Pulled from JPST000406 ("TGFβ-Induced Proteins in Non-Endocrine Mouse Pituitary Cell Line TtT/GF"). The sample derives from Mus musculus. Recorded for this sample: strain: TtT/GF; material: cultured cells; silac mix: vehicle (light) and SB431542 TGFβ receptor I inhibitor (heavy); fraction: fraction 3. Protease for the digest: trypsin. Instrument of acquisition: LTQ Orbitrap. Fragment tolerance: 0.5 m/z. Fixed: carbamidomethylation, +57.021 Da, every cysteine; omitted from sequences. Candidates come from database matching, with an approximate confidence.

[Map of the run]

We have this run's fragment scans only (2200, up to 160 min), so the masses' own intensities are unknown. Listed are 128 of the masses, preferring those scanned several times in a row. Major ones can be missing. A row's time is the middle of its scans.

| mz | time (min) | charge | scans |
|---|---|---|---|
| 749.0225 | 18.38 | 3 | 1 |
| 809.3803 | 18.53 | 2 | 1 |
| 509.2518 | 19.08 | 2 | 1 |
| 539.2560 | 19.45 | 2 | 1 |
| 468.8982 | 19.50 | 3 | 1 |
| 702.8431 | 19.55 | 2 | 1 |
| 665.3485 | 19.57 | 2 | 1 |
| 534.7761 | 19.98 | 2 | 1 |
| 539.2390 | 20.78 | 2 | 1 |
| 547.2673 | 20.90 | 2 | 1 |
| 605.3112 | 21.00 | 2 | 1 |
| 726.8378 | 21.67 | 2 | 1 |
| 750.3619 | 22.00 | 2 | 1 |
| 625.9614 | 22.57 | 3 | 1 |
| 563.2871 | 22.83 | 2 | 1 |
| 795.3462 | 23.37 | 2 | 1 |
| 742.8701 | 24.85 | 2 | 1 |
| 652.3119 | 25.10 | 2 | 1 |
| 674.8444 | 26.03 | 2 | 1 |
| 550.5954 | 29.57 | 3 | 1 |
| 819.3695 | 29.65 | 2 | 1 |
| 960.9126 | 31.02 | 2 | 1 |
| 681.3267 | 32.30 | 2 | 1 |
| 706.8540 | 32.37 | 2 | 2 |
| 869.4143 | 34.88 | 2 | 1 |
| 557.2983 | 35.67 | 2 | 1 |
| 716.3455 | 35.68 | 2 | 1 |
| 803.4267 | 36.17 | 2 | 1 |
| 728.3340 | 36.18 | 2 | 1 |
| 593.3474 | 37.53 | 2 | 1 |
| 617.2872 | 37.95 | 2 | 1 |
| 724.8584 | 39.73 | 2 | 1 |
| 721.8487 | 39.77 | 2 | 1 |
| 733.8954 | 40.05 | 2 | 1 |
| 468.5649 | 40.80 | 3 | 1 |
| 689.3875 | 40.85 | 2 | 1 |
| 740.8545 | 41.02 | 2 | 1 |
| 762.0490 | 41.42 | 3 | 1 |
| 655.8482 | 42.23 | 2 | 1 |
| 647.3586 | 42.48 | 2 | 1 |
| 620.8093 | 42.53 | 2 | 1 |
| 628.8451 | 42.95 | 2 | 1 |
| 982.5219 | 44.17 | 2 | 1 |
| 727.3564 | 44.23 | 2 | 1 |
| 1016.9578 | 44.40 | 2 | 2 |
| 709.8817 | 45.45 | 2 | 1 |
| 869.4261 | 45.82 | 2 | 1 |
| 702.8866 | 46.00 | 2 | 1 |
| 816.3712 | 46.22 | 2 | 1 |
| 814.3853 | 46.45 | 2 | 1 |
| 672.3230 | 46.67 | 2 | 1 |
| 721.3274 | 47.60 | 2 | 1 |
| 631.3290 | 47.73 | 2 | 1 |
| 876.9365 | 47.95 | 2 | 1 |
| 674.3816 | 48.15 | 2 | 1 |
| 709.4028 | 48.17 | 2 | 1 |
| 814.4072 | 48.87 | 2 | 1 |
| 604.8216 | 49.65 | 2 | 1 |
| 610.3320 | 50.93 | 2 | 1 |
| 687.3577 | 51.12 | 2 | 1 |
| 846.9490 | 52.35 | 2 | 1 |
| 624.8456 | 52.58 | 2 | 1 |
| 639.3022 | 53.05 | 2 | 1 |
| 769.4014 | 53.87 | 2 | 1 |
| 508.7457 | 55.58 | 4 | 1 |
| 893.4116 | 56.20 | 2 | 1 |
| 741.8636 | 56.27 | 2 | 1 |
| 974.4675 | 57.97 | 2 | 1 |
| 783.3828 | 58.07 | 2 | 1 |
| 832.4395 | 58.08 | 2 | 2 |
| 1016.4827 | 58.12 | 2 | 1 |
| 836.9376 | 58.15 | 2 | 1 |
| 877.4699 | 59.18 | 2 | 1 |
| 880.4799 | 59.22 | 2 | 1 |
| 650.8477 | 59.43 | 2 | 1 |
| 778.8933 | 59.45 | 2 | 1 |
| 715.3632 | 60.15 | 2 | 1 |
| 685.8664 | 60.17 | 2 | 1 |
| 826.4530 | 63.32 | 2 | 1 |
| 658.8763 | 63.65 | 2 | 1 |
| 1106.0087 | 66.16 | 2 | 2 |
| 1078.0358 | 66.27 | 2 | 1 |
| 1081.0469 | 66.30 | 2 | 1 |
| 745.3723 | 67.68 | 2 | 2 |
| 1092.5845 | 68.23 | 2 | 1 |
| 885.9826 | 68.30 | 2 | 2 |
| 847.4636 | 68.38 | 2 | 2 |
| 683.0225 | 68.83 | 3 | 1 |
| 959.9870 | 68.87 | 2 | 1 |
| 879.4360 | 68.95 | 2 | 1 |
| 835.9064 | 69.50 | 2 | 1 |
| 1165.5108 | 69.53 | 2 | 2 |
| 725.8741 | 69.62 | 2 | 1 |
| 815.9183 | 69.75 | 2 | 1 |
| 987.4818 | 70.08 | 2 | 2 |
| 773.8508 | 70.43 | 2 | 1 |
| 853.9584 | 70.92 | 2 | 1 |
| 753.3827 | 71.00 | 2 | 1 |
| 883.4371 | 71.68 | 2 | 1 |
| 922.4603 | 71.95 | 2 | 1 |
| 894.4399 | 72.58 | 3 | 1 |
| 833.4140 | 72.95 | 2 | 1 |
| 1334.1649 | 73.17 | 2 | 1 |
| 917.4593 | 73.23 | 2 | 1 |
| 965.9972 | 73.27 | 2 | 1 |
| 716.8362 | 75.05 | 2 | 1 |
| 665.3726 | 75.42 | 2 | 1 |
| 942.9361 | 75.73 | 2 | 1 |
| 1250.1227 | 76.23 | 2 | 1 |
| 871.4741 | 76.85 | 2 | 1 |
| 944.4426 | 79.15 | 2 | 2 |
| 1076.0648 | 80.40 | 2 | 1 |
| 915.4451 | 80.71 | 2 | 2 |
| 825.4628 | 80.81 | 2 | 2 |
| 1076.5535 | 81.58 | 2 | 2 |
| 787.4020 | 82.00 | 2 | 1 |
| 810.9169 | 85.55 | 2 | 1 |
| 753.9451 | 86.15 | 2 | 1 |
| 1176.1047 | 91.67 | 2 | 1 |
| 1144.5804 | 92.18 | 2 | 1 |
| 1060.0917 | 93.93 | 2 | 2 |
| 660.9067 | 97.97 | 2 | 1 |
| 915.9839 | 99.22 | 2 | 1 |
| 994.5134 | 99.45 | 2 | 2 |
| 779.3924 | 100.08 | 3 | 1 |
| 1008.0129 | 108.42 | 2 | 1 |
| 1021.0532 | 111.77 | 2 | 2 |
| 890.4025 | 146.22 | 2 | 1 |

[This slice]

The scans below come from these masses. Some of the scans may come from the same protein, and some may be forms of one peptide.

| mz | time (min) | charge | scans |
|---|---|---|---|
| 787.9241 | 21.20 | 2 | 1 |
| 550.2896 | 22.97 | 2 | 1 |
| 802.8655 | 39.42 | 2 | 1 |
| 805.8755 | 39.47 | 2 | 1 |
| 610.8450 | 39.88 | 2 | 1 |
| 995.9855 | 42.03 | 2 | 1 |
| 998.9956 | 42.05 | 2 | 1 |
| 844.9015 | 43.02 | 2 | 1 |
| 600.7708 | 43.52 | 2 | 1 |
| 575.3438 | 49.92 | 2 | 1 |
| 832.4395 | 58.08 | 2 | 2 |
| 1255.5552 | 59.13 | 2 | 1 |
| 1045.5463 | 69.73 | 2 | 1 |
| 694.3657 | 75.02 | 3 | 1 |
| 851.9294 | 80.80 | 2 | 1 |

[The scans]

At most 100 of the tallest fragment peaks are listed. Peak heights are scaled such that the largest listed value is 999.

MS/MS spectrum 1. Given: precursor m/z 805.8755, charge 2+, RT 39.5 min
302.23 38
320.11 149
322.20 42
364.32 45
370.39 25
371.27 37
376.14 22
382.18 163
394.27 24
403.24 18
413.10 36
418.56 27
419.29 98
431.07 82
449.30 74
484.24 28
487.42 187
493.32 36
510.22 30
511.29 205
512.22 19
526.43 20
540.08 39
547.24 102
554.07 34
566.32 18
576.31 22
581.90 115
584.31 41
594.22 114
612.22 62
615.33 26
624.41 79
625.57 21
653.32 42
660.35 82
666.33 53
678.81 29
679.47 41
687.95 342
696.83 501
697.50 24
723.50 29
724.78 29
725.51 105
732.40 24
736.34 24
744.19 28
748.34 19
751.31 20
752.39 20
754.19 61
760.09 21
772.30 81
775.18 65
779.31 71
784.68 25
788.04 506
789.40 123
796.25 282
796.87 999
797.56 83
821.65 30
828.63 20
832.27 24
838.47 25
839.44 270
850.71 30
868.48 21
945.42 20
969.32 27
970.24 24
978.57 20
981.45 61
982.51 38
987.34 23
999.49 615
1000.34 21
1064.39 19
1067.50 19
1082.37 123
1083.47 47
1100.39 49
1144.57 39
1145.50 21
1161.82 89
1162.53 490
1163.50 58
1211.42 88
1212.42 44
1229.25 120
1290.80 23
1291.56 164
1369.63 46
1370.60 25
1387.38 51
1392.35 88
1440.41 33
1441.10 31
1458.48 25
Best candidate: FATEYCNTIEGTAK[Label:13C(6)]
ID confidence: 99%
Annotated peaks:
| m/z | ion |
|---|---|
| 302.23 | b3-H2O |
| 320.11 | b3 |
| 382.18 | y4 |
| 431.07 | b4-H2O |
| 449.30 | b4 |
| 493.32 | y5-H2O |
| 511.29 | y5 |
| 512.22 | y5 13C |
| 581.90 | y10^2 |
| 584.31 | a5 |
| 594.22 | b5-H2O |
| 612.22 | b5 |
| 624.41 | y6 |
| 625.57 | y6 13C |
| 687.95 | y12-H2O^2 |
| 696.83 | y12^2 |
| 725.51 | y7 |
| 732.40 | y13^2 |
| 744.19 | a6 |
| 754.19 | b6-H2O |
| 772.30 | b6 |
| 796.87 | precursor-H2O^2 |
| 839.44 | y8 |
| 969.32 | b8-H2O |
| 981.45 | y9-H2O |
| 987.34 | b8 |
| 999.49 | y9 |
| 1000.34 | y9 13C |
| 1082.37 | b9-H2O |
| 1100.39 | b9 |
| 1144.57 | y10-H2O |
| 1162.53 | y10 |
| 1163.50 | y10 13C |
| 1211.42 | b10-H2O |
| 1291.56 | y11 |
| 1369.63 | b12-H2O |

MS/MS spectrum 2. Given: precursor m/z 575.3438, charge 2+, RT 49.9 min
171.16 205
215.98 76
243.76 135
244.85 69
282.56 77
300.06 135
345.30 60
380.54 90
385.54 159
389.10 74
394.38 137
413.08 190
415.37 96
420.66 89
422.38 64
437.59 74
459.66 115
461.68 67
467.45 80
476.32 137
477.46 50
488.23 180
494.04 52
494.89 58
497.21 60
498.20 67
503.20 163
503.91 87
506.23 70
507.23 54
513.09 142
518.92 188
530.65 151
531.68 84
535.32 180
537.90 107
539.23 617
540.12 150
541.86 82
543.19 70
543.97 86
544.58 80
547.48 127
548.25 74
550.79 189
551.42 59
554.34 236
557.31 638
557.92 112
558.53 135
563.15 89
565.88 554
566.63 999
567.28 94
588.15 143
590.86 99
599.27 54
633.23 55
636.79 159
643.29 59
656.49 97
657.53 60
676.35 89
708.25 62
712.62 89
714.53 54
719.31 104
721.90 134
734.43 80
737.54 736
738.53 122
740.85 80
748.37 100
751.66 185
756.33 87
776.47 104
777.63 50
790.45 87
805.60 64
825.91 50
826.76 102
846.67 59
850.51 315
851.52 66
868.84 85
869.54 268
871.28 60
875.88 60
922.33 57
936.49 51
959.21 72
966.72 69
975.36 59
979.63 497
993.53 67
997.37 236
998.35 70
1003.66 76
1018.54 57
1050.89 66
Best candidate: VAEITELIQK[Label:13C(6)]
ID confidence: 99%
Annotated peaks:
| m/z | ion |
|---|---|
| 171.16 | b2 |
| 300.06 | b3 |
| 394.38 | y3 |
| 566.63 | precursor-H2O^2 |
| 643.29 | b6 |
| 737.54 | y6 |
| 756.33 | b7 |
| 850.51 | y7 |
| 869.54 | b8 |
| 979.63 | y8 |

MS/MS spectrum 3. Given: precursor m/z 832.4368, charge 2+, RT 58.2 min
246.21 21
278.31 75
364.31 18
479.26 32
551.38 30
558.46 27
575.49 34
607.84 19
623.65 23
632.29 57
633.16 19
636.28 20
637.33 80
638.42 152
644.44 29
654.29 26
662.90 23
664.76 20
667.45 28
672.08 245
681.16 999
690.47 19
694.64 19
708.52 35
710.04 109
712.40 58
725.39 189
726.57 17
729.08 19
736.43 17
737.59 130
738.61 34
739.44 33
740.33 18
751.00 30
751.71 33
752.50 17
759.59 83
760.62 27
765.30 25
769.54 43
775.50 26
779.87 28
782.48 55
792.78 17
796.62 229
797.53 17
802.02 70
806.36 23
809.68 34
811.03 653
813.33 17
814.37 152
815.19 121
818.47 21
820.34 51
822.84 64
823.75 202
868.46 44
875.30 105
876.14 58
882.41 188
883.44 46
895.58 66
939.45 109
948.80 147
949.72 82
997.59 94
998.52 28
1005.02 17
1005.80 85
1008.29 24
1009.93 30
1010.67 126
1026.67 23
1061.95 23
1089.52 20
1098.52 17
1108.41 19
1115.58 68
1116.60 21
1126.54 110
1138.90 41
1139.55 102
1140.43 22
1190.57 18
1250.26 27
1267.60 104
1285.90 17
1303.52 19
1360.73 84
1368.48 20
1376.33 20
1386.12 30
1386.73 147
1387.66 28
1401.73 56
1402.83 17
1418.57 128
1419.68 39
Best candidate: LGLIQEDVASSCIPR[Label:13C(6)]
ID confidence: 90%
Annotated peaks:
| m/z | ion |
|---|---|
| 278.31 | y2 |
| 551.38 | y4 |
| 637.33 | b6-NH3 |
| 638.42 | y5 |
| 654.29 | b6 |
| 725.39 | y6 |
| 726.57 | y6 13C |
| 769.54 | b7 |
| 796.62 | y7 |
| 797.53 | y7 13C |
| 823.75 | precursor-H2O^2 |
| 868.46 | b8 |
| 895.58 | y8 |
| 939.45 | b9 |
| 1010.67 | y9 |
| 1026.67 | b10 |
| 1139.55 | y10 |
| 1140.43 | y10 13C |
| 1267.60 | y11 |
| 1386.73 | b13 |
| 1387.66 | b13 13C |

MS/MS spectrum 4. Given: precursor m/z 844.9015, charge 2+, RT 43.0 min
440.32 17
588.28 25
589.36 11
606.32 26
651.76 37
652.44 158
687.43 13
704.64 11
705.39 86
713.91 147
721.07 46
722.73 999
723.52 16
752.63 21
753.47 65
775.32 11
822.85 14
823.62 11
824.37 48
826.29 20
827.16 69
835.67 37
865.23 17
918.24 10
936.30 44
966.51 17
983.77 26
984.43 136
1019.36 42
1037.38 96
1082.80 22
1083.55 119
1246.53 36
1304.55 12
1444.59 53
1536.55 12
Best candidate: MLPTYVCATPDGTEK[Label:13C(6)]
ID confidence: 99%
Annotated peaks:
| m/z | ion |
|---|---|
| 440.32 | y4 |
| 588.28 | b5-H2O |
| 589.36 | b5-H2O 13C |
| 606.32 | b5 |
| 652.44 | y6 |
| 705.39 | b6 |
| 713.91 | y13-H2O^2 |
| 722.73 | y13^2 |
| 753.47 | y7 |
| 824.37 | y8 |
| 936.30 | b8 |
| 984.43 | y9 |
| 1019.36 | b9-H2O |
| 1037.38 | b9 |
| 1083.55 | y10 |
| 1246.53 | y11 |
| 1444.59 | y13 |
| 1536.55 | b14 |

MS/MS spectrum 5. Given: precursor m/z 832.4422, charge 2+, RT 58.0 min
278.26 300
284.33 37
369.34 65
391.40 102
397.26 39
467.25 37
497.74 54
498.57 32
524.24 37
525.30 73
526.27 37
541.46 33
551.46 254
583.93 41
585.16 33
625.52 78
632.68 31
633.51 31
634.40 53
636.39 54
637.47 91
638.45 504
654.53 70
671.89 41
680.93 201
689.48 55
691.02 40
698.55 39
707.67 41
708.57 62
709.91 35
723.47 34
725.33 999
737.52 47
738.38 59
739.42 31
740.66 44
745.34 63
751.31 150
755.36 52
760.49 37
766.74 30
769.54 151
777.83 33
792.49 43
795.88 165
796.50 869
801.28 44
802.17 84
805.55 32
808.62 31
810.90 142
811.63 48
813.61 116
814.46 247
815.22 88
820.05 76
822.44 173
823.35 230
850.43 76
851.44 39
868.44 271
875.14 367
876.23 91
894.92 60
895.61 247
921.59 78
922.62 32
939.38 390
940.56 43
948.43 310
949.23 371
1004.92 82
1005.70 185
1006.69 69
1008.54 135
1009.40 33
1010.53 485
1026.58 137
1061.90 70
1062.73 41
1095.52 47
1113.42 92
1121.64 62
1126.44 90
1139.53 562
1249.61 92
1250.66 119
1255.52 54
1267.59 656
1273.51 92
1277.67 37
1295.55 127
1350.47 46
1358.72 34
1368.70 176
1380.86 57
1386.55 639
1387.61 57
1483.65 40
The same precursor as scan 3 and at about the same time. Shared peaks include scan 3's y4, y5, y6, y7, y8, y9, y10 and y11.
Best candidate: LGLIQEDVASSCIPR[Label:13C(6)]
ID confidence: 99%
Annotated peaks:
| m/z | ion |
|---|---|
| 278.26 | y2 |
| 284.33 | b3 |
| 369.34 | a4 |
| 391.40 | y3 |
| 397.26 | b4 |
| 525.30 | b5 |
| 551.46 | y4 |
| 636.39 | b6-H2O |
| 637.47 | b6-NH3 |
| 638.45 | y5 |
| 654.53 | b6 |
| 725.33 | y6 |
| 751.31 | b7-H2O |
| 769.54 | b7 |
| 796.50 | y7 |
| 823.35 | precursor-H2O^2 |
| 850.43 | b8-H2O |
| 868.44 | b8 |
| 895.61 | y8 |
| 921.59 | b9-H2O |
| 939.38 | b9 |
| 940.56 | b9 13C |
| 1008.54 | b10-H2O |
| 1010.53 | y9 |
| 1026.58 | b10 |
| 1095.52 | b11-H2O |
| 1113.42 | b11 |
| 1121.64 | y10-H2O |
| 1139.53 | y10 |
| 1249.61 | y11-H2O |
| 1250.66 | y11-NH3 |
| 1255.52 | b12-H2O |
| 1267.59 | y11 |
| 1273.51 | b12 |
| 1358.72 | a13 |
| 1368.70 | b13-H2O |
| 1380.86 | y12 |
| 1386.55 | b13 |
| 1387.61 | b13 13C |
| 1483.65 | b14 |

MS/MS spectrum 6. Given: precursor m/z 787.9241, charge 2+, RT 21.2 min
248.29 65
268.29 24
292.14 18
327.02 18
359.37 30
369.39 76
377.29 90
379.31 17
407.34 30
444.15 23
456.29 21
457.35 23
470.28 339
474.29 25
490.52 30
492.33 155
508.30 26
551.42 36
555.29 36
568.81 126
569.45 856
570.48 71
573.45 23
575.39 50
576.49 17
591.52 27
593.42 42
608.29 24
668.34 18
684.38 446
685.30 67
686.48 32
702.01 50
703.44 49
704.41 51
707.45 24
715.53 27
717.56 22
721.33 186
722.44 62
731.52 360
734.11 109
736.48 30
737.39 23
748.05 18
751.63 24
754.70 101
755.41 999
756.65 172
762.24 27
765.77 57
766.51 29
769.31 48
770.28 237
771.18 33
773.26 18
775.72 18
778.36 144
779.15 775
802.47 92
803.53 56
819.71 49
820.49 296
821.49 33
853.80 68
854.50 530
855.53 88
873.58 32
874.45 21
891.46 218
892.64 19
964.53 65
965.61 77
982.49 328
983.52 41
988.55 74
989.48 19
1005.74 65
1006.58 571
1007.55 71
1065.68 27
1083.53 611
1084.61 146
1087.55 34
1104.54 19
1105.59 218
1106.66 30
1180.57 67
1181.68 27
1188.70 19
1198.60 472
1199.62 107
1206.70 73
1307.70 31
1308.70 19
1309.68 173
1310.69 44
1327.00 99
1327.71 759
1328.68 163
Best candidate: LK[Label:13C(6)]EDTQVADVTTSR[Label:13C(6)]
ID confidence: 99%
Annotated peaks:
| m/z | ion |
|---|---|
| 248.29 | b2 |
| 268.29 | y2 |
| 359.37 | b3-H2O |
| 377.29 | b3 |
| 470.28 | y4 |
| 474.29 | b4-H2O |
| 492.33 | b4 |
| 551.42 | y5-H2O |
| 569.45 | y5 |
| 570.48 | y5 13C |
| 575.39 | b5-H2O |
| 576.49 | b5-H2O 13C |
| 593.42 | b5 |
| 684.38 | y6 |
| 685.30 | y6 13C |
| 703.44 | b6-H2O |
| 704.41 | b6-NH3 |
| 721.33 | b6 |
| 722.44 | b6 13C |
| 731.52 | y13^2 |
| 755.41 | y7 |
| 779.15 | precursor-H2O^2 |
| 802.47 | b7-H2O |
| 820.49 | b7 |
| 821.49 | b7 13C |
| 854.50 | y8 |
| 855.53 | y8 13C |
| 873.58 | b8-H2O |
| 891.46 | b8 |
| 892.64 | b8 13C |
| 964.53 | y9-H2O |
| 965.61 | y9-NH3 |
| 982.49 | y9 |
| 983.52 | y9 13C |
| 988.55 | b9-H2O |
| 1006.58 | b9 |
| 1007.55 | b9 13C |
| 1083.53 | y10 |
| 1084.61 | y10 13C |
| 1087.55 | b10-H2O |
| 1105.59 | b10 |
| 1106.66 | b10 13C |
| 1180.57 | y11-H2O |
| 1188.70 | b11-H2O |
| 1198.60 | y11 |
| 1199.62 | y11 13C |
| 1206.70 | b11 |
| 1307.70 | b12 |
| 1308.70 | b12 13C |
| 1309.68 | y12-H2O |
| 1327.71 | y12 |
| 1328.68 | y12 13C |

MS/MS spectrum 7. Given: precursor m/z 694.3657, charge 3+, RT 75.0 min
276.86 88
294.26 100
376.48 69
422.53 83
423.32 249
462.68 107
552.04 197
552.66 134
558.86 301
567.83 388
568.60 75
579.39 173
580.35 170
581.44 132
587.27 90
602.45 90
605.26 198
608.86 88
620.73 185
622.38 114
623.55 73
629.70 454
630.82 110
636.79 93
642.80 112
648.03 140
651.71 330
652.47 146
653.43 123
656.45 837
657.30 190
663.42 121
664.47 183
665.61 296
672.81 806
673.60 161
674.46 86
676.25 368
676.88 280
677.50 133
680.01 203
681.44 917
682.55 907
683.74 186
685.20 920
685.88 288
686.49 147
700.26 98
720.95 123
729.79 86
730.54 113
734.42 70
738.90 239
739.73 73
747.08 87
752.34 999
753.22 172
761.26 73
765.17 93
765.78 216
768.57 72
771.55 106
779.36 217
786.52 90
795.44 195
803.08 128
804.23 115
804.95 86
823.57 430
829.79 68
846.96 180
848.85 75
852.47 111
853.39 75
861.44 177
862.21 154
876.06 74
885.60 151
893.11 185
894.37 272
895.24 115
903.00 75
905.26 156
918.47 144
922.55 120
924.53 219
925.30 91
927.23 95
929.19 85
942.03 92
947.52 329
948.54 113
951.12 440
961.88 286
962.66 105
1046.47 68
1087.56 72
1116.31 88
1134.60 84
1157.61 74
Best candidate: YLLSQSSPAPLTAAEEELR[Label:13C(6)]
ID confidence: 99%
Annotated peaks:
| m/z | ion |
|---|---|
| 276.86 | y4^2 |
| 294.26 | y2 |
| 423.32 | y3 |
| 567.83 | y10^2 |
| 579.39 | b11^2 |
| 629.70 | b12^2 |
| 651.71 | y12^2 |
| 656.45 | b13-H2O^2 |
| 663.42 | y5-H2O |
| 665.61 | b13^2 |
| 681.44 | y5 |
| 734.42 | y6-H2O |
| 738.90 | y14^2 |
| 752.34 | y6 |
| 753.22 | y6 13C |
| 779.36 | b7 |
| 803.08 | y15^2 |
| 823.57 | y7 |
| 903.00 | y17^2 |
| 924.53 | y8 |
| 947.52 | b9 |
| 948.54 | b9 13C |
| 951.12 | b18^2 |
| 1134.60 | y10 |
| 1157.61 | b11 |

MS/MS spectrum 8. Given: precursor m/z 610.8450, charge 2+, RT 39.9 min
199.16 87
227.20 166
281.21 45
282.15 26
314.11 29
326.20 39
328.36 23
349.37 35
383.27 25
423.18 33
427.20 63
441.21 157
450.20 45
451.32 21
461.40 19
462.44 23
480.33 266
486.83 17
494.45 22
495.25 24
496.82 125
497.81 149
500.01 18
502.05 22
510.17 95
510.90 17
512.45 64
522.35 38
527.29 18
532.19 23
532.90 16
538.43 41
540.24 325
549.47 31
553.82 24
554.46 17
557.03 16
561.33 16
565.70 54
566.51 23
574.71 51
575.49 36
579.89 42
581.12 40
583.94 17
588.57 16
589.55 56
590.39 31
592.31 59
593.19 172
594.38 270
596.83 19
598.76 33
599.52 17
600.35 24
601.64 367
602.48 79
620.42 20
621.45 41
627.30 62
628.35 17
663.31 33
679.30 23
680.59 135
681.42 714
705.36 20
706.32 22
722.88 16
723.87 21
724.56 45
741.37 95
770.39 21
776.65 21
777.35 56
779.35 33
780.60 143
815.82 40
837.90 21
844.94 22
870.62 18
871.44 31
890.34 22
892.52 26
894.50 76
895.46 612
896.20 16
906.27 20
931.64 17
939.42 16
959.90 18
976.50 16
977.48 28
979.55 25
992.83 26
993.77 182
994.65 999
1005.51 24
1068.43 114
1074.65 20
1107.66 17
Best candidate: ILVDVSNPTEK[Label:13C(6)]
ID confidence: 99%
Annotated peaks:
| m/z | ion |
|---|---|
| 199.16 | a2 |
| 227.20 | b2 |
| 326.20 | b3 |
| 383.27 | y3 |
| 423.18 | b4-H2O |
| 441.21 | b4 |
| 480.33 | y4 |
| 497.81 | y9^2 |
| 522.35 | b5-H2O |
| 540.24 | b5 |
| 594.38 | y5 |
| 601.64 | precursor-H2O^2 |
| 627.30 | b6 |
| 628.35 | b6 13C |
| 663.31 | y6-H2O |
| 681.42 | y6 |
| 741.37 | b7 |
| 780.60 | y7 |
| 895.46 | y8 |
| 977.48 | y9-NH3 |
| 994.65 | y9 |
| 1068.43 | b10 |

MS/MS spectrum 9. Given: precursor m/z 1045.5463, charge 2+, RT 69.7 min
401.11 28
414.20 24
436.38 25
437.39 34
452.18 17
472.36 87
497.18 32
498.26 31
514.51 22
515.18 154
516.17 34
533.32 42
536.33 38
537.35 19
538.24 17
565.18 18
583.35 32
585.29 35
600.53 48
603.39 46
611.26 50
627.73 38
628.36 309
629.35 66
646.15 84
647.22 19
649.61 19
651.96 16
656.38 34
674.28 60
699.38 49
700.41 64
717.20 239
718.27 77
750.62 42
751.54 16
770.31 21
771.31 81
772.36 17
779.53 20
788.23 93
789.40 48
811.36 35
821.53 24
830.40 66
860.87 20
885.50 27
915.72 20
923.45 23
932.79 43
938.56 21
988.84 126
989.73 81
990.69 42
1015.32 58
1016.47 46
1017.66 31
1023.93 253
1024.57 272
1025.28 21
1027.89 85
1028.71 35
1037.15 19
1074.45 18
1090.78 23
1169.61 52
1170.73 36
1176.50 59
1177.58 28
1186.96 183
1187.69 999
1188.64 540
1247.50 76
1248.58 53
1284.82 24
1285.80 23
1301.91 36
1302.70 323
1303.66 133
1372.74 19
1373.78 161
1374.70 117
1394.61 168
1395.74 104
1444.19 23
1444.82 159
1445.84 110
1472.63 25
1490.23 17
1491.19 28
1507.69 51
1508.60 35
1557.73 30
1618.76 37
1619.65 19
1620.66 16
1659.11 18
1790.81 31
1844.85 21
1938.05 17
Best candidate: ILGADLIFACGETEKPEVK
ID confidence: 90%
Annotated peaks:
| m/z | ion |
|---|---|
| 452.18 | b5-H2O |
| 472.36 | y4 |
| 600.53 | y5 |
| 830.40 | y7 |
| 988.84 | y18^2 |
| 1074.45 | b10 |
| 1176.50 | y10 |
| 1177.58 | y10 13C |
| 1247.50 | y11 |
| 1248.58 | y11 13C |
| 1394.61 | y12 |
| 1395.74 | y12 13C |
| 1472.63 | b14-H2O |
| 1507.69 | y13 |
| 1508.60 | y13 13C |
| 1618.76 | b15 |
| 1619.65 | b15 13C |
| 1844.85 | b17 |

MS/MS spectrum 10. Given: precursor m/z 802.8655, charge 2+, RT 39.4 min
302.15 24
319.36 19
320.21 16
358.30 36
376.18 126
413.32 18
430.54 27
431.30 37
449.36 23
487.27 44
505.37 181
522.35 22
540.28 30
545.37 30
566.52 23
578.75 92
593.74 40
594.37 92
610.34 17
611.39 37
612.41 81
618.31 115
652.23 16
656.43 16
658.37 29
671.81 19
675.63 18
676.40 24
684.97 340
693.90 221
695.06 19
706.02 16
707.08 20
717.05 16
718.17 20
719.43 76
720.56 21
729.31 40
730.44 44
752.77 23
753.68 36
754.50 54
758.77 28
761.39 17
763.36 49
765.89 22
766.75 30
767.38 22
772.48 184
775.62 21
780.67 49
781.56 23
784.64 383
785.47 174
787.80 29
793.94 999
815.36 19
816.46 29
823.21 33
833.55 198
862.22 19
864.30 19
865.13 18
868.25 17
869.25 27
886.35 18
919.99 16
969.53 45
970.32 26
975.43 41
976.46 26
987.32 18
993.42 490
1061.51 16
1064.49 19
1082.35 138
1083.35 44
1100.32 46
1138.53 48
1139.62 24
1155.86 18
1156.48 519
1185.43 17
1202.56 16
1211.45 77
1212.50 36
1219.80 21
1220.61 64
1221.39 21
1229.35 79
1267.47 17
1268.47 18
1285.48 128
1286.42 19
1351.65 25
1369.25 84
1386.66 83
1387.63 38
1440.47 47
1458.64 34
Compared with scan 1, this peptide measures about 6.02 Da lighter. The peaks in common include scan 1's b4, b5 and b6. Shifted by that mass: that scan's y4 to 376.18, y5 to 505.37, y6 to 618.31, y7 to 719.43, y8 to 833.55.
Best candidate: FATEYCNTIEGTAK
ID confidence: 99%
Annotated peaks:
| m/z | ion |
|---|---|
| 358.30 | y4-H2O |
| 376.18 | y4 |
| 431.30 | b4-H2O |
| 449.36 | b4 |
| 487.27 | y5-H2O |
| 505.37 | y5 |
| 578.75 | y10^2 |
| 594.37 | b5-H2O |
| 612.41 | b5 |
| 618.31 | y6 |
| 684.97 | y12-H2O^2 |
| 693.90 | y12^2 |
| 719.43 | y7 |
| 720.56 | y7 13C |
| 729.31 | y13^2 |
| 772.48 | b6 |
| 793.94 | precursor-H2O^2 |
| 816.46 | y8-NH3 |
| 833.55 | y8 |
| 869.25 | b7-NH3 |
| 975.43 | y9-H2O |
| 993.42 | y9 |
| 1082.35 | b9-H2O |
| 1138.53 | y10-H2O |
| 1156.48 | y10 |
| 1211.45 | b10-H2O |
| 1285.48 | y11 |
| 1386.66 | y12 |
| 1458.64 | b13 |

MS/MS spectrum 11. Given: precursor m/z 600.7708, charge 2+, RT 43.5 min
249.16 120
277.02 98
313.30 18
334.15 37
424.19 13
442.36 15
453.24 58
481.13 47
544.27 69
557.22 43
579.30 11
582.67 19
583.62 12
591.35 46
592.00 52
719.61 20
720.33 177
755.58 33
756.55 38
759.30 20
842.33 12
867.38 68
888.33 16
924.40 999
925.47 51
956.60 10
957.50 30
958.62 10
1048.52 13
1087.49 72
Best candidate: IYGFYDECK[Label:13C(6)]
ID confidence: 99%
Annotated peaks:
| m/z | ion |
|---|---|
| 249.16 | a2 |
| 277.02 | b2 |
| 334.15 | b3 |
| 453.24 | a4 |
| 481.13 | b4 |
| 544.27 | y8^2 |
| 557.22 | y4 |
| 592.00 | precursor-H2O^2 |
| 720.33 | y5 |
| 759.30 | b6 |
| 867.38 | y6 |
| 924.40 | y7 |
| 925.47 | y7 13C |
| 1087.49 | y8 |

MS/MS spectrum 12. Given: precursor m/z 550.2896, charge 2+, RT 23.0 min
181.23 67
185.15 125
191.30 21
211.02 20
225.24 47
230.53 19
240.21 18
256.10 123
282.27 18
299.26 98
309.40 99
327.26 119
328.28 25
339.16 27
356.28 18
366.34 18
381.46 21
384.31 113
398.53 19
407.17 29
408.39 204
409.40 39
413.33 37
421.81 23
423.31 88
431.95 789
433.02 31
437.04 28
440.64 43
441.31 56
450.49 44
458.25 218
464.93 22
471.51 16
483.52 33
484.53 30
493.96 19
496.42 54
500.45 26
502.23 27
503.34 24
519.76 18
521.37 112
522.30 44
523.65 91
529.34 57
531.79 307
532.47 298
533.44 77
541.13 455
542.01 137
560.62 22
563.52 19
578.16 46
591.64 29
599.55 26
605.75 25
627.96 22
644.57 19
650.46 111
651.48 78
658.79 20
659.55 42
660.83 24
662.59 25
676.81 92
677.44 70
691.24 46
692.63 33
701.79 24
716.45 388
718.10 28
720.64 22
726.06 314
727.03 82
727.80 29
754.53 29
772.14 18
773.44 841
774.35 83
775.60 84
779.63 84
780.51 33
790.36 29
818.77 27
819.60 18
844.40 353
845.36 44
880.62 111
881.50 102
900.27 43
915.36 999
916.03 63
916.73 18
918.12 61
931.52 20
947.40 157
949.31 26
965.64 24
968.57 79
Best candidate: ALAAGGYDVEK[Label:13C(6)]
ID confidence: 99%
Annotated peaks:
| m/z | ion |
|---|---|
| 185.15 | b2 |
| 256.10 | b3 |
| 299.26 | a4 |
| 309.40 | b4-H2O |
| 327.26 | b4 |
| 384.31 | b5 |
| 441.31 | b6 |
| 458.25 | y9^2 |
| 496.42 | y4 |
| 541.13 | precursor-H2O^2 |
| 716.45 | y6 |
| 773.44 | y7 |
| 774.35 | y7 13C |
| 844.40 | y8 |
| 845.36 | y8 13C |
| 915.36 | y9 |
| 947.40 | b10 |

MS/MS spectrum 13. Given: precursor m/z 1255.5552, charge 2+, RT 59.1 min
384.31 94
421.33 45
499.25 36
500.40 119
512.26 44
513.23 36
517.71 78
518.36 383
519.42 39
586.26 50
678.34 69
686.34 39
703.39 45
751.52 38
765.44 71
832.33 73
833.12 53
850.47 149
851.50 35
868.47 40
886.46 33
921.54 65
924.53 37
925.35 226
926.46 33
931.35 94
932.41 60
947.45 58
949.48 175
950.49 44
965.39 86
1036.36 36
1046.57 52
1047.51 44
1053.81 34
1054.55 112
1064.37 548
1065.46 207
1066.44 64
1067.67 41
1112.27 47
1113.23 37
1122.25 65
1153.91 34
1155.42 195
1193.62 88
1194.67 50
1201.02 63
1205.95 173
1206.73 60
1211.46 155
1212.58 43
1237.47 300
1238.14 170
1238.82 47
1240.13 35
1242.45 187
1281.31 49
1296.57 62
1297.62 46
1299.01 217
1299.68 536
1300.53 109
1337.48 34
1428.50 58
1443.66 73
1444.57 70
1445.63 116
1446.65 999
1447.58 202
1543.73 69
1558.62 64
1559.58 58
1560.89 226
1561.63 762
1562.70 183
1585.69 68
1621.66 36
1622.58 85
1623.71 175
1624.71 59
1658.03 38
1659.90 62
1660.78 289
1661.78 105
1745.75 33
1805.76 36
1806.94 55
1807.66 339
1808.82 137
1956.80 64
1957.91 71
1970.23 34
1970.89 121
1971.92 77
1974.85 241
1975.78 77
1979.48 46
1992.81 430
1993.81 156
Best candidate: VPAGQSYFVDFGSTECSCPPGGGK[Label:13C(6)]
ID confidence: 99%
Annotated peaks:
| m/z | ion |
|---|---|
| 421.33 | y5 |
| 500.40 | y6-H2O |
| 512.26 | a6 |
| 518.36 | y6 |
| 519.42 | y6 13C |
| 678.34 | y7 |
| 686.34 | b7-NH3 |
| 703.39 | b7 |
| 765.44 | y8 |
| 832.33 | b8-H2O |
| 850.47 | b8 |
| 851.50 | b8 13C |
| 921.54 | a9 |
| 925.35 | y9 |
| 926.46 | y9 13C |
| 931.35 | b9-H2O |
| 949.48 | b9 |
| 950.49 | b9 13C |
| 1046.57 | b10-H2O |
| 1054.55 | y10 |
| 1064.37 | b10 |
| 1065.46 | b10 13C |
| 1155.42 | y11 |
| 1193.62 | b11-H2O |
| 1205.95 | y23^2 |
| 1211.46 | b11 |
| 1212.58 | b11 13C |
| 1242.45 | y12 |
| 1299.68 | y13 |
| 1300.53 | y13 13C |
| 1337.48 | b13-H2O |
| 1428.50 | y14-H2O |
| 1446.65 | y14 |
| 1447.58 | y14 13C |
| 1543.73 | y15-H2O |
| 1561.63 | y15 |
| 1562.70 | y15 13C |
| 1585.69 | b15 |
| 1660.78 | y16 |
| 1661.78 | y16 13C |
| 1745.75 | b16 |
| 1807.66 | y17 |
| 1808.82 | y17 13C |
| 1970.89 | y18 |
| 1971.92 | y18 13C |
| 1974.85 | b18-H2O |
| 1992.81 | b18 |
| 1993.81 | b18 13C |

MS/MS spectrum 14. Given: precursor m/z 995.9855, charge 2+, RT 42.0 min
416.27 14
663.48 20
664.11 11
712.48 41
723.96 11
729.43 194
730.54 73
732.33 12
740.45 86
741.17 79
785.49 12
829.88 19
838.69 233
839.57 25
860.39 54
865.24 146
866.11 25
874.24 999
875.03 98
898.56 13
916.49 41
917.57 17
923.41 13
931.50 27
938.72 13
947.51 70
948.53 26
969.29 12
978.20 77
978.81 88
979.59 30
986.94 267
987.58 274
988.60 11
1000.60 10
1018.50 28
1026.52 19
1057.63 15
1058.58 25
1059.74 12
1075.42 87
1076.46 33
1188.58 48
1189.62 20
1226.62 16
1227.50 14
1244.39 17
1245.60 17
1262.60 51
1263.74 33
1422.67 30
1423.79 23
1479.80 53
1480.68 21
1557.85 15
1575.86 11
Best candidate: EDAPVGPHLQSMPSEQIR
ID confidence: 99%
Annotated peaks:
| m/z | ion |
|---|---|
| 416.27 | y3 |
| 663.48 | y11^2 |
| 729.43 | y6 |
| 730.54 | y6 13C |
| 740.45 | y13^2 |
| 838.69 | y15^2 |
| 860.39 | y7 |
| 865.24 | y16-H2O^2 |
| 874.24 | y16^2 |
| 916.49 | b9 |
| 917.57 | b9 13C |
| 931.50 | y17^2 |
| 947.51 | y8 |
| 948.53 | y8 13C |
| 986.94 | precursor-H2O^2 |
| 1026.52 | b10-H2O |
| 1058.58 | y9-NH3 |
| 1059.74 | y9-NH3 13C |
| 1075.42 | y9 |
| 1076.46 | y9 13C |
| 1188.58 | y10 |
| 1189.62 | y10 13C |
| 1262.60 | b12 |
| 1263.74 | b12 13C |
| 1422.67 | y12 |
| 1423.79 | y12 13C |
| 1479.80 | y13 |
| 1480.68 | y13 13C |

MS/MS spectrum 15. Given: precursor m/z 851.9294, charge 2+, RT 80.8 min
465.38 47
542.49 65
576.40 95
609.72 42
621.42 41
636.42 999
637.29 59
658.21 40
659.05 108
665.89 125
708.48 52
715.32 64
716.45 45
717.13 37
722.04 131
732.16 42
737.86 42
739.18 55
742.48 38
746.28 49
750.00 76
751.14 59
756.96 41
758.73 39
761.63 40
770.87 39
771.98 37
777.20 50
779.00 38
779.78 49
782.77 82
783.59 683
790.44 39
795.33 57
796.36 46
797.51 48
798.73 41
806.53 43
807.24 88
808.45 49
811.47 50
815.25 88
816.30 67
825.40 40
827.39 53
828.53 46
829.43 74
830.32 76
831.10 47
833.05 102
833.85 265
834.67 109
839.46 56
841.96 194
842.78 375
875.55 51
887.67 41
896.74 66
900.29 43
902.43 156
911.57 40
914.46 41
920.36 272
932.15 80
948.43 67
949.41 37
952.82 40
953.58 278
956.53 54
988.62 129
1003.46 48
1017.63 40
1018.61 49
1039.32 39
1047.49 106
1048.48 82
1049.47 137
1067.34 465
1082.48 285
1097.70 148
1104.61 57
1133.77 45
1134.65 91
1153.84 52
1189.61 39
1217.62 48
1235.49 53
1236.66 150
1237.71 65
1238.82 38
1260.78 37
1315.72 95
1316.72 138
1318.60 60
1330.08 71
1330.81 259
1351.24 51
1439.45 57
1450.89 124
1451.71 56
Best candidate: LFCSLEGLFPASEAR[Label:13C(6)]
ID confidence: 99%
Annotated peaks:
| m/z | ion |
|---|---|
| 621.42 | b5 |
| 636.42 | y6 |
| 637.29 | y6 13C |
| 722.04 | y13^2 |
| 783.59 | y7 |
| 807.24 | b7 |
| 842.78 | precursor-H2O^2 |
| 902.43 | b8-H2O |
| 920.36 | b8 |
| 953.58 | y9 |
| 1049.47 | b9-H2O |
| 1067.34 | b9 |
| 1082.48 | y10 |
| 1217.62 | b11-H2O |
| 1235.49 | b11 |

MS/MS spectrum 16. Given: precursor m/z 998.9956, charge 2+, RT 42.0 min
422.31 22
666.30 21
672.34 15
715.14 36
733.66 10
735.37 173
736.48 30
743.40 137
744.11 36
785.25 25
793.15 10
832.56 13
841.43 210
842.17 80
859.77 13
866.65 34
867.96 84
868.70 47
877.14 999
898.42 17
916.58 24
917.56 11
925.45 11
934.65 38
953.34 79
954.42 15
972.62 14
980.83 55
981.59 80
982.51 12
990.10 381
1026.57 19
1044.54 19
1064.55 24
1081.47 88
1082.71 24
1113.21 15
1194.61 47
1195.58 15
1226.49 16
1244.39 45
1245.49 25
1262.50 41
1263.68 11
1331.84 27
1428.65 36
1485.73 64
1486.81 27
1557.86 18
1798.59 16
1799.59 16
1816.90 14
Relative to scan 14, this peptide measures about 6.02 Da heavier. Recurring here: that scan's b9 and b12. Moved by the same mass: that scan's y3 to 422.31, y6 to 735.37, y8 to 953.34, y9 to 1081.47, y10 to 1194.61.
Best candidate: EDAPVGPHLQSMPSEQIR[Label:13C(6)]
ID confidence: 99%
Annotated peaks:
| m/z | ion |
|---|---|
| 422.31 | y3 |
| 666.30 | b7 |
| 735.37 | y6 |
| 736.48 | y6 13C |
| 743.40 | y13^2 |
| 785.25 | b8-H2O |
| 841.43 | y15^2 |
| 867.96 | y16-H2O^2 |
| 877.14 | y16^2 |
| 898.42 | b9-H2O |
| 916.58 | b9 |
| 917.56 | b9 13C |
| 934.65 | y17^2 |
| 953.34 | y8 |
| 954.42 | y8 13C |
| 990.10 | precursor-H2O^2 |
| 1044.54 | b10 |
| 1064.55 | y9-NH3 |
| 1081.47 | y9 |
| 1194.61 | y10 |
| 1195.58 | y10 13C |
| 1244.39 | b12-H2O |
| 1262.50 | b12 |
| 1263.68 | b12 13C |
| 1485.73 | y13 |
| 1486.81 | y13 13C |
| 1816.90 | b17 |

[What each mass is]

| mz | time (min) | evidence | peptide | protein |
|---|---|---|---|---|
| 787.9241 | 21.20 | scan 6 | LK[Label:13C(6)]EDTQVADVTTSR[Label:13C(6)] | Fasn |
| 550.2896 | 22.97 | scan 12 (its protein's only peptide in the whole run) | ALAAGGYDVEK[Label:13C(6)] | H1-5 (rests on one peptide) |
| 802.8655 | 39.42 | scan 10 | FATEYCNTIEGTAK | Dnm1l |
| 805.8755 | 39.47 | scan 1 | FATEYCNTIEGTAK[Label:13C(6)] | Dnm1l |
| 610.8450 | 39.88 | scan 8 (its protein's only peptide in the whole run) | ILVDVSNPTEK[Label:13C(6)] | Steap3 (rests on one peptide) |
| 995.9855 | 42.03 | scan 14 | EDAPVGPHLQSMPSEQIR | Eif3a |
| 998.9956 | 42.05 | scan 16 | EDAPVGPHLQSMPSEQIR[Label:13C(6)] | Eif3a |
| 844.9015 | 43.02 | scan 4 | MLPTYVCATPDGTEK[Label:13C(6)] | Hk2 |
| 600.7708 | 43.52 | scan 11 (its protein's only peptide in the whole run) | IYGFYDECK[Label:13C(6)] | Ppp1ca (or a close relative) (rests on one peptide) |
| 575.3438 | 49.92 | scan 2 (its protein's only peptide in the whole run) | VAEITELIQK[Label:13C(6)] | Exosc9 (rests on one peptide) |
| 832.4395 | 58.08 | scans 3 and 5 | LGLIQEDVASSCIPR[Label:13C(6)] | Srrm2 |
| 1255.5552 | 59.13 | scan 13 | VPAGQSYFVDFGSTECSCPPGGGK[Label:13C(6)] | Fbln2 |
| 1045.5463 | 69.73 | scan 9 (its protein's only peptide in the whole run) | ILGADLIFACGETEKPEVK | Macf1 (rests on one peptide) |
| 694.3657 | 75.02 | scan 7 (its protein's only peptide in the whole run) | YLLSQSSPAPLTAAEEELR[Label:13C(6)] | Twf1 (rests on one peptide) |
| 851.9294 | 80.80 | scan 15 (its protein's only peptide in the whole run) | LFCSLEGLFPASEAR[Label:13C(6)] | Icam1 (rests on one peptide) |